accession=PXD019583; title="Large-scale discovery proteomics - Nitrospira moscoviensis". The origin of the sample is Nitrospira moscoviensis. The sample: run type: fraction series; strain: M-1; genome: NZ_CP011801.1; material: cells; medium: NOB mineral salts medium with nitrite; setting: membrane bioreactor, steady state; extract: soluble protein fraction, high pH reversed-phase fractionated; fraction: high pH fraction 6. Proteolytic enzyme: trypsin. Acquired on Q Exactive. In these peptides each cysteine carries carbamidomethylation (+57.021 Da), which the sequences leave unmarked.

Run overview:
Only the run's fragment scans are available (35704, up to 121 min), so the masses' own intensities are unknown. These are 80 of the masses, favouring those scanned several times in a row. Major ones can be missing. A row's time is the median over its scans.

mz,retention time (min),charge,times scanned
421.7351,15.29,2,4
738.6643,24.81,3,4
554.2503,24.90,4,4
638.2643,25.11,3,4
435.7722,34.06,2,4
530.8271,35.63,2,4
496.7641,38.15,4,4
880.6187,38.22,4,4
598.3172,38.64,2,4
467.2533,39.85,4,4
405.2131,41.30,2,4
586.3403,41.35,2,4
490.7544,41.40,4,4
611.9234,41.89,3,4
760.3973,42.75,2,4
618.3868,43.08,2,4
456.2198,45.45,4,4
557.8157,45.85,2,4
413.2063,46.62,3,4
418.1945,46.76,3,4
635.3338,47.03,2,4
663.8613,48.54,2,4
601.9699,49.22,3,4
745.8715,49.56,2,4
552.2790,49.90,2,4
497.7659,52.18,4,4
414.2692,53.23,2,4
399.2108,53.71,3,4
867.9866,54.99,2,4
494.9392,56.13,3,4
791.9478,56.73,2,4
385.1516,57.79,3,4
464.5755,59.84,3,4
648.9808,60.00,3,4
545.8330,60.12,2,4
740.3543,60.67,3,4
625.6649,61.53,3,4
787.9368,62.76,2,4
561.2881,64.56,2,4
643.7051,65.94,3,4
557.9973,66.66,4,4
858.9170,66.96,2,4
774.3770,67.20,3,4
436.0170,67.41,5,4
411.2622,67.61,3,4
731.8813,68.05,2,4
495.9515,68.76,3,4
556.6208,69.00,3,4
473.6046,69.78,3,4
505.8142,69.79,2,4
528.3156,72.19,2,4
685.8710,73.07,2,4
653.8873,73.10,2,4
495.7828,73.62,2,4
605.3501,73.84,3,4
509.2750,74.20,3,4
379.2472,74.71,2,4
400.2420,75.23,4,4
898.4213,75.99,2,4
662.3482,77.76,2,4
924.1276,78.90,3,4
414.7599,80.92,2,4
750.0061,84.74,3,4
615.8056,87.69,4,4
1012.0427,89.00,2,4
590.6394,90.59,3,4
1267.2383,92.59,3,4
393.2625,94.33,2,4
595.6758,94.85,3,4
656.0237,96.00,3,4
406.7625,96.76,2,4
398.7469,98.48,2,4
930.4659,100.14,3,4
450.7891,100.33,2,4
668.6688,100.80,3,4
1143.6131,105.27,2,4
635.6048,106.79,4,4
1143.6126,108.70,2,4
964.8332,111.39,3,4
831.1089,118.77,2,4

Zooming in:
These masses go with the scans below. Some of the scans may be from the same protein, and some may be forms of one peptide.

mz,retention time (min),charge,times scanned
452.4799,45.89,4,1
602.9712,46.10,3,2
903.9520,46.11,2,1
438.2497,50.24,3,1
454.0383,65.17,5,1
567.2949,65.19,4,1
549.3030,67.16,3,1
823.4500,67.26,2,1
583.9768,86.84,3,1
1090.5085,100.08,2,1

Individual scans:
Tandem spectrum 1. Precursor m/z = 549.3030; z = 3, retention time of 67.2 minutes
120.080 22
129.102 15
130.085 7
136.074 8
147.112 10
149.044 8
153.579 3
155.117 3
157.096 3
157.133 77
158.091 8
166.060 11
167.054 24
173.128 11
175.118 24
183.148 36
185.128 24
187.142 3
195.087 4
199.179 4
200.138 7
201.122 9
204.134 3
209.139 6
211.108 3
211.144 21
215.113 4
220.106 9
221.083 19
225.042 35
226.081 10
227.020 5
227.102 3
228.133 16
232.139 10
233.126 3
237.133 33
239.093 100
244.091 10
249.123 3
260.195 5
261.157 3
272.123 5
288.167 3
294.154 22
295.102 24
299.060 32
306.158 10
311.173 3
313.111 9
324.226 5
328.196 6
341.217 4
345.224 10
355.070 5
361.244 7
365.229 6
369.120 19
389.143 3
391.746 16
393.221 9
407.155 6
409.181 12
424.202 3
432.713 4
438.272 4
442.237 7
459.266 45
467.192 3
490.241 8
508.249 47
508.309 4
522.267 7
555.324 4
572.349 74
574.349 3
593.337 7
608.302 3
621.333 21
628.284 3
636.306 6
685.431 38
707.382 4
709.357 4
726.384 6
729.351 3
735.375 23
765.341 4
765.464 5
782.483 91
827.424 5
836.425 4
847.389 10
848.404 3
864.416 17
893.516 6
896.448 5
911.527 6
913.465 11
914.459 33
Candidate: VHGVDINEPLLNLGR
Estimated probability: 0.99
Next best: none found
Peak annotations: 175.118 is y1, 232.139 is y2, 345.224 is y3, 459.266 is y4, 572.349 is y5, 685.431 is y6, 782.483 is y7, 391.746 is y7^2+, 911.527 is y8, 237.133 is b2, 294.154 is b3, 393.221 is b4, 508.249 is b5, 621.333 is b6, 311.173 is b6^2+, 735.375 is b7, 864.416 is b8, 432.713 is b8^2+, 158.091 is y1-NH3, 215.113 is y2-NH3, 328.196 is y3-NH3, 442.237 is y4-NH3, 555.324 is y5-NH3, 765.464 is y7-NH3, 893.516 is y8-H2O, 490.241 is b5-H2O, 847.389 is b8-NH3, 424.202 is b8-NH3^2+, 209.139 is a2, 365.229 is a4, 593.337 is a6, 707.382 is a7, 836.425 is a8, 129.102 is int(GV-CO), 157.096 is int(GV), 183.148 is int(PL-CO), 195.087 is int(HG), 200.138 is int(IN-CO), 211.144 is int(PL), 226.081 is int(NE-H2O), 227.102 is int(EP), 228.133 is int(IN), 244.091 is int(NE), 272.123 is int(GVD), 324.226 is int(PLL), 341.217 is int(LLN), 409.181 is int(HGVD), 438.272 is int(PLLN)

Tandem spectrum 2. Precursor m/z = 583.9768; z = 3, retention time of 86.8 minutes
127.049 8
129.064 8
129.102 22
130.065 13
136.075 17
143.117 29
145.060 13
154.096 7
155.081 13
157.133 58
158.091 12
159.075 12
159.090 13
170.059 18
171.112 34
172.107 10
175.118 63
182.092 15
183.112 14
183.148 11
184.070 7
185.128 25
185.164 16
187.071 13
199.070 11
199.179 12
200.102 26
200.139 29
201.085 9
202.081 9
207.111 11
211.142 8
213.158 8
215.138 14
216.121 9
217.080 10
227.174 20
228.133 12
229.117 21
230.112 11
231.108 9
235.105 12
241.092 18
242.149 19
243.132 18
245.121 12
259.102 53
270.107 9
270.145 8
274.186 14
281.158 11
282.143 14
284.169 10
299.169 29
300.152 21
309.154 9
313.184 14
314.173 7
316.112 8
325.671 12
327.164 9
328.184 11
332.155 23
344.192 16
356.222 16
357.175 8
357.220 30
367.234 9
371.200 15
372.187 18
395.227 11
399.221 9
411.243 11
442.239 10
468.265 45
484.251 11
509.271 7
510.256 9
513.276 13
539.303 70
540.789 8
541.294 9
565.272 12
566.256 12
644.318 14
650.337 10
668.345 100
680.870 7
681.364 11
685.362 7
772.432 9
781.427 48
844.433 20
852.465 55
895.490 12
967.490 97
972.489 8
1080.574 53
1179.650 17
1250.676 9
Candidate: GSNLQAVIDAIEAGHVR
Estimated probability: 0.99
Next best: none found
Peak annotations: 175.118 is y1, 274.186 is y2, 411.243 is y3, 468.265 is y4, 539.303 is y5, 668.345 is y6, 781.427 is y7, 852.465 is y8, 967.490 is y9, 484.251 is y9^2+, 1080.574 is y10, 540.789 is y10^2+, 1179.650 is y11, 1250.676 is y12, 145.060 is b2, 259.102 is b3, 372.187 is b4, 158.091 is y1-NH3, 650.337 is y6-H2O, 325.671 is y6-H2O^2+, 680.870 is y13-H2O^2+, 681.364 is y13-NH3^2+, 127.049 is b2-H2O, 241.092 is b3-H2O, 231.108 is a3, 344.192 is a4, 129.064 is int(AG), 143.117 is int(AV-CO), 159.075 is int(DA-CO), 171.112 is int(AV), 172.107 is int(QA-CO), 184.070 is int(SN-H2O), 185.164 is int(VI-CO), 187.071 is int(DA), 200.102 is int(QA), 200.139 is int(NL-CO), 201.085 is int(EA), 202.081 is int(SN), 213.158 is int(VI), 215.138 is int(IE-CO), 228.133 is int(NL), 229.117 is int(ID), 242.149 is int(LQ), 243.132 is int(IE), 299.169 is int(QAV), 300.152 is int(IDA), 313.184 is int(LQA), 328.184 is int(VID), 399.221 is int(AVID), 541.294 is y10^2+ isotope
Likely also present: ALEGTDAEAIESATQSLMAASHK, 4+, precursor 583.53. Ions: 185.128 is b2, 284.169 is y2, 371.200 is y3, 442.239 is y4, 513.276 is y5, 644.318 is y6, 844.433 is y8, 972.489 is y9

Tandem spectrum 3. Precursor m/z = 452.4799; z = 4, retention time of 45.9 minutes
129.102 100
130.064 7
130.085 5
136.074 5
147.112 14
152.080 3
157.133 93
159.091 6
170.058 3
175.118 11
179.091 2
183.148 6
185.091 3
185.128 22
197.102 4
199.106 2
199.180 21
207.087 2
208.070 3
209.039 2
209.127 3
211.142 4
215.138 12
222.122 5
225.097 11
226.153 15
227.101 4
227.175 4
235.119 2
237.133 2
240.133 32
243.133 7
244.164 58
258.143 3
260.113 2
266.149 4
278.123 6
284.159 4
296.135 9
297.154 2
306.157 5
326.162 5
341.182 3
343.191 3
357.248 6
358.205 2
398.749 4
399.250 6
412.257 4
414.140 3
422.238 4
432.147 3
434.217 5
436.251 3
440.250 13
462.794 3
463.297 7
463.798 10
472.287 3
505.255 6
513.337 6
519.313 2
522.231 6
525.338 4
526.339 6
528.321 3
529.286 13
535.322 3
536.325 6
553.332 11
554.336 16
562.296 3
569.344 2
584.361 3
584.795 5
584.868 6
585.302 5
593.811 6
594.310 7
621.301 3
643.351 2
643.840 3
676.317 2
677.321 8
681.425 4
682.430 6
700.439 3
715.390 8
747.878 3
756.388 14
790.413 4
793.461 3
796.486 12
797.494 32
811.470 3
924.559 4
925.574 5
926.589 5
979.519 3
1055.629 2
Candidate: ASHPEVEWRPIAQMR
Estimated probability: 0.90
Next best: none found
Peak annotations: 175.118 is y1, 306.157 is y2, 434.217 is y3, 505.255 is y4, 715.390 is y6, 358.205 is y6^2+, 436.251 is y7^2+, 529.286 is y8^2+, 593.811 is y9^2+, 643.351 is y10^2+, 756.388 is y12^2+, 296.135 is b3, 522.231 is b5, 621.301 is b6, 584.795 is y9-H2O^2+, 585.302 is y9-NH3^2+, 747.878 is y12-NH3^2+, 278.123 is b3-H2O, 159.091 is imm W, 594.310 is y9^2+ isotope

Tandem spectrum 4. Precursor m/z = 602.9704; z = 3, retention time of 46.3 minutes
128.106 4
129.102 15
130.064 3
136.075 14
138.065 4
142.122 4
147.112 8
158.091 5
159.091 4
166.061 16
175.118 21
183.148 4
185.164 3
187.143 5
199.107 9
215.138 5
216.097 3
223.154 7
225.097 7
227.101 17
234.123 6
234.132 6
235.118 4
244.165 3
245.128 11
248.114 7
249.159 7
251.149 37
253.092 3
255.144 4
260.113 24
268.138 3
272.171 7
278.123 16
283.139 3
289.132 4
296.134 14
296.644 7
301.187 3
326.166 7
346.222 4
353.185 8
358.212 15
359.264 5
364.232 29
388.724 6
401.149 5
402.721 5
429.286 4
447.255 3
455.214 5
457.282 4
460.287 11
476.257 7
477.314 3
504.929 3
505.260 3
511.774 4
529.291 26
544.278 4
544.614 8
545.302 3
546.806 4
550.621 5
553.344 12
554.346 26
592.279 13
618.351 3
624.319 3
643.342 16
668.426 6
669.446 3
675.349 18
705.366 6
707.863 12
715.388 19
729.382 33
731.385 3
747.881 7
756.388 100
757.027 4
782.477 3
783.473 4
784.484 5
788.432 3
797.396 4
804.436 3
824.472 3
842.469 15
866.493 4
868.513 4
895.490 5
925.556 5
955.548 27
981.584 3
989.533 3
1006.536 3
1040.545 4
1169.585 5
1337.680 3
Same neutral mass as scan 3, in a different charge state and at about the same time. The peaks in common include scan 3's b3, y1, y6, y8^2+, y10^2+ and y12^2+.
Candidate: ASHPEVEWRPIAQMR
Estimated probability: 0.99
Next best: none found
Peak annotations: 175.118 is y1, 715.388 is y6, 529.291 is y8^2+, 643.342 is y10^2+, 707.863 is y11^2+, 756.388 is y12^2+, 296.134 is b3, 158.091 is y1-NH3, 289.132 is y2-NH3, 1040.545 is y8-NH3, 1169.585 is y9-NH3, 747.881 is y12-NH3^2+, 278.123 is b3-H2O, 268.138 is a3, 455.214 is int(PEVE), 159.091 is imm W

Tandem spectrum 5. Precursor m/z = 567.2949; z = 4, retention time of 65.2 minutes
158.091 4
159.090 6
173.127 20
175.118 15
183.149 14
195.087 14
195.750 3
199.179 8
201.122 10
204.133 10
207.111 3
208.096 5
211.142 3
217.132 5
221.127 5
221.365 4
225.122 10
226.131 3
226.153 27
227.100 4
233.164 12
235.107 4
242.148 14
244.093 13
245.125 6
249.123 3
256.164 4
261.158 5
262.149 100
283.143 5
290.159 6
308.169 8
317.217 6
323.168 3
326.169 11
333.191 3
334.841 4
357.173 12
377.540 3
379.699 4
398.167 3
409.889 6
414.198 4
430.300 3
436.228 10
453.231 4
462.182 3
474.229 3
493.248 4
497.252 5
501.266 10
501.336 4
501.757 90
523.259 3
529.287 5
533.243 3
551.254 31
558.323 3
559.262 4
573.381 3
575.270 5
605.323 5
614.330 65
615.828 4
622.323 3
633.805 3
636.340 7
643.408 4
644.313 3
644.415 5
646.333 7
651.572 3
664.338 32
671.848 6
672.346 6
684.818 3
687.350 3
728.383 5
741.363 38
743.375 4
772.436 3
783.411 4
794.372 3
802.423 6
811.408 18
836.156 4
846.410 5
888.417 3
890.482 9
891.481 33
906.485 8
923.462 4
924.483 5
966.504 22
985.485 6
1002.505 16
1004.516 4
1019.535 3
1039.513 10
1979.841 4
Candidate: HGIQDLFIDPKPFAGRPDSR
Estimated probability: 0.99
Next best: none found
Peak annotations: 175.118 is y1, 262.149 is y2, 474.229 is y4, 687.350 is y6, 379.699 is y7^2+, 453.231 is y8^2+, 1002.505 is y9, 501.757 is y9^2+, 334.841 is y9^3+, 377.540 is y10^3+, 614.330 is y11^2+, 409.889 is y11^3+, 671.848 is y12^2+, 728.383 is y13^2+, 195.087 is b2, 308.169 is b3, 436.228 is b4, 551.254 is b5, 664.338 is b6, 811.408 is b7, 924.483 is b8, 1039.513 is b9, 158.091 is y1-NH3, 245.125 is y2-NH3, 741.363 is y7-NH3, 985.485 is y9-NH3, 493.248 is y9-NH3^2+, 605.323 is y11-H2O^2+, 290.159 is b3-H2O, 533.243 is b5-H2O, 646.333 is b6-H2O, 794.372 is b7-NH3, 906.485 is b8-H2O, 523.259 is a5, 636.340 is a6, 783.411 is a7, 226.153 is int(PK), 233.164 is int(LF-CO), 244.093 is int(QD), 261.158 is int(LF), 326.169 is int(IDP), 414.198 is int(GIQD), 529.287 is int(PFAGR), 672.346 is y12^2+ isotope
Likely also present: LQDMAAALLGK, 2+, precursor 565.81. Ions: 204.133 is y2, 242.148 is b2, 317.217 is y3, 357.173 is b3, 430.300 is y4, 501.336 is y5, 643.408 is y7

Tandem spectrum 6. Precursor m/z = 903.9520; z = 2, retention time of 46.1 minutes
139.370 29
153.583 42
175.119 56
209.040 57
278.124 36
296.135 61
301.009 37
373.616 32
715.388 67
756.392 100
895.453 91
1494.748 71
Same neutral mass as scan 4, in a different charge state and at about the same time. Recurring here: that scan's b3, y1, y6 and y12^2+.
Candidate: ASHPEVEWRPIAQMR
Estimated probability: 0.60
Next best: none found
Peak annotations: 175.119 is y1, 715.388 is y6, 756.392 is y12^2+, 296.135 is b3, 1494.748 is y12-NH3, 278.124 is b3-H2O, 895.453 is p-NH3^2+

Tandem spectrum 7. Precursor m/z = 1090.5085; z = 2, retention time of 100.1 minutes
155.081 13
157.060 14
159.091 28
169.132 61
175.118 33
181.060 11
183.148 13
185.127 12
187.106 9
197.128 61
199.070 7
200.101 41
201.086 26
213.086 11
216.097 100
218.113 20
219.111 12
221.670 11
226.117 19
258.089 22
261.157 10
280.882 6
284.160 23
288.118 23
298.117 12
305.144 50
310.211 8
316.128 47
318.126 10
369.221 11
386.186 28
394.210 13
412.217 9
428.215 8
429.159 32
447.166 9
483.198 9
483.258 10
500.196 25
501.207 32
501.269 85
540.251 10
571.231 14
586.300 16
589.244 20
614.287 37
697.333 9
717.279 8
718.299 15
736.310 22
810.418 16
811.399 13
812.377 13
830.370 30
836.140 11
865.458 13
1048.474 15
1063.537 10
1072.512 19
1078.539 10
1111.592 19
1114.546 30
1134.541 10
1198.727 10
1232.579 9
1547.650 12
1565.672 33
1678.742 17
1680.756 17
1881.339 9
Candidate: EWMAAFLTDPCKDIPVSQA picked at isotope +1
Estimated probability: 0.99
Next best: none found
Peak annotations: 218.113 is y2, 305.144 is y3, 501.269 is y5, 1114.546 is y10, 316.128 is b2, 447.166 is b3, 589.244 is b5, 736.310 is b6, 1565.672 is b13, 1678.742 is b14, 200.101 is y2-H2O, 201.086 is y2-NH3, 288.118 is y3-NH3, 483.258 is y5-H2O, 298.117 is b2-H2O, 429.159 is b3-H2O, 500.196 is b4-H2O, 571.231 is b5-H2O, 718.299 is b6-H2O, 1547.650 is b13-H2O, 284.160 is int(PVS), 310.211 is int(IPV), 386.186 is int(PCK), 412.217 is int(PVSQ), 501.207 is int(DPCK), 159.091 is imm W

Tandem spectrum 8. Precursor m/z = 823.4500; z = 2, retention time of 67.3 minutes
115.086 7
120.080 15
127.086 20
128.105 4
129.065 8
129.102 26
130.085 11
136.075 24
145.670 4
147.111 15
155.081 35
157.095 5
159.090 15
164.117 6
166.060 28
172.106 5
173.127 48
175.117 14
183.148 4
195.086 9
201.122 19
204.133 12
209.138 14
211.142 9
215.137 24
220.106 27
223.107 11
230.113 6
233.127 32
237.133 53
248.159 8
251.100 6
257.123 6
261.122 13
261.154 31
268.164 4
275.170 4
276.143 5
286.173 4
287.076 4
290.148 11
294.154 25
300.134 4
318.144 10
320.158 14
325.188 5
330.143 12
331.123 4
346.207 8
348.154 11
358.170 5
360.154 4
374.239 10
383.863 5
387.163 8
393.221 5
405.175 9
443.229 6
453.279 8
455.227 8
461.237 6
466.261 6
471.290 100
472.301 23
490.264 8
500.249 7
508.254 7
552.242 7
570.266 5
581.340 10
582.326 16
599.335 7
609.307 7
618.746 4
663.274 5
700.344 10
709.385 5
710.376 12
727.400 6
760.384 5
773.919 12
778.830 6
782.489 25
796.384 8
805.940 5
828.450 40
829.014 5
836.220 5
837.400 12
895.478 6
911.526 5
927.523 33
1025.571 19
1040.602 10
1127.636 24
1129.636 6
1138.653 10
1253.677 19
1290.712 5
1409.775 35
The same neutral mass as scan 1, in a different charge state and at about the same time. Recurring here: scan 1's b2, b3, b4, b5, y1, y7 and y8.
Candidate: VHGVDINEPLLNLGR
Estimated probability: 0.99
Next best: none found
Peak annotations: 175.117 is y1, 782.489 is y7, 911.526 is y8, 1025.571 is y9, 1138.653 is y10, 1253.677 is y11, 1409.775 is y13, 773.919 is y14^2+, 237.133 is b2, 294.154 is b3, 393.221 is b4, 508.254 is b5, 276.143 is b3-H2O, 727.400 is b14-H2O^2+, 209.138 is a2
Likely also present: SIGPYSLVTQQPLGGK, 2+, precursor 822.95. Ions: 147.111 is y1, 201.122 is b2, 204.133 is y2, 261.154 is y3, 374.239 is y4, 471.290 is y5, 828.450 is y8, 927.523 is y9, 1040.602 is y10, 1127.636 is y11

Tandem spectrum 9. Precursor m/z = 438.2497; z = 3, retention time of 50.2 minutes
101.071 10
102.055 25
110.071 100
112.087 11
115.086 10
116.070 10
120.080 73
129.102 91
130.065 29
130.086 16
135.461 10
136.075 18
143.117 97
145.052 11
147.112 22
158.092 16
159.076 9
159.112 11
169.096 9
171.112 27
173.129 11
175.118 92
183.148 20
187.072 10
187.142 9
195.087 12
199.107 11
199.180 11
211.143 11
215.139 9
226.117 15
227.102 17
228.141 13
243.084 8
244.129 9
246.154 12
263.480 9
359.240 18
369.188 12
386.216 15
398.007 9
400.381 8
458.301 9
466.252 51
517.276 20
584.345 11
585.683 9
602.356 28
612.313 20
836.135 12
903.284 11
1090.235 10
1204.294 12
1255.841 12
Candidate: KAWPEVGSVLAR
Estimated probability: 0.99
Next best: none found
Peak annotations: 175.118 is y1, 246.154 is y2, 359.240 is y3, 458.301 is y4, 602.356 is y6, 386.216 is b3, 612.313 is b5, 158.092 is y1-NH3, 584.345 is y6-H2O, 369.188 is b3-NH3, 466.252 is b4-NH3, 226.117 is int(VGS-H2O), 244.129 is int(VGS), 102.055 is imm E, 112.087 is imm R-NH3

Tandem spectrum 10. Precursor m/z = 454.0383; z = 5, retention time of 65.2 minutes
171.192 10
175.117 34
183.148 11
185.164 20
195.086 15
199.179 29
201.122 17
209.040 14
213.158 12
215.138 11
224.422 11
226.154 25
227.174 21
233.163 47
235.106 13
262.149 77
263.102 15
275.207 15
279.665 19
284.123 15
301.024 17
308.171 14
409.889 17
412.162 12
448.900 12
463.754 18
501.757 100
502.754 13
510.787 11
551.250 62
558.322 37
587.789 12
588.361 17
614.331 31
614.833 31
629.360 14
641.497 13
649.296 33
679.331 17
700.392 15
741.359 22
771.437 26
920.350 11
Same neutral mass as scan 5, in a different charge state and at about the same time. Recurring here: that scan's b2, b3, b5, y1, y2, y9^2+, y11^2+ and y11^3+.
Candidate: HGIQDLFIDPKPFAGRPDSR
Estimated probability: 0.90
Next best: none found
Peak annotations: 175.117 is y1, 262.149 is y2, 501.757 is y9^2+, 614.331 is y11^2+, 409.889 is y11^3+, 195.086 is b2, 308.171 is b3, 551.250 is b5, 741.359 is y7-NH3, 614.833 is y11^2+ isotope

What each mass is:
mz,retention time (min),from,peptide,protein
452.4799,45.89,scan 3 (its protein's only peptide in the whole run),ASHPEVEWRPIAQMR,Nucleotidyltransferase (A0A0K2GGZ5) (rests on one peptide)
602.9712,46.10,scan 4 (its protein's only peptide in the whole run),ASHPEVEWRPIAQMR,Nucleotidyltransferase (A0A0K2GGZ5) (rests on one peptide)
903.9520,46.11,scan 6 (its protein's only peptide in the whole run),ASHPEVEWRPIAQMR (uncertain),"Nucleotidyltransferase (A0A0K2GGZ5), if the peptide is right (rests on one peptide)"
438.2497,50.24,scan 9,KAWPEVGSVLAR,purN
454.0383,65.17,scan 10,HGIQDLFIDPKPFAGRPDSR,purN
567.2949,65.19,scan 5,HGIQDLFIDPKPFAGRPDSR,purN
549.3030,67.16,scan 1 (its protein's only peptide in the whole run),VHGVDINEPLLNLGR,Putative methyltransferase (A0A0K2GFP3) (rests on one peptide)
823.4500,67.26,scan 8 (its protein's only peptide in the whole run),VHGVDINEPLLNLGR,Putative methyltransferase (A0A0K2GFP3) (rests on one peptide)
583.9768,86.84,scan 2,GSNLQAVIDAIEAGHVR,purN
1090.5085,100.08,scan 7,EWMAAFLTDPCKDIPVSQA picked at isotope +1,purN

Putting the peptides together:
- Scans 2, 5, 7, 9 and 10: 4 peptides of Phosphoribosylglycinamide formyltransferase (purN, A0A0K2G999). These scans cover residues 19-35, 57-76, 345-356 and 441-459 of its 459 residues.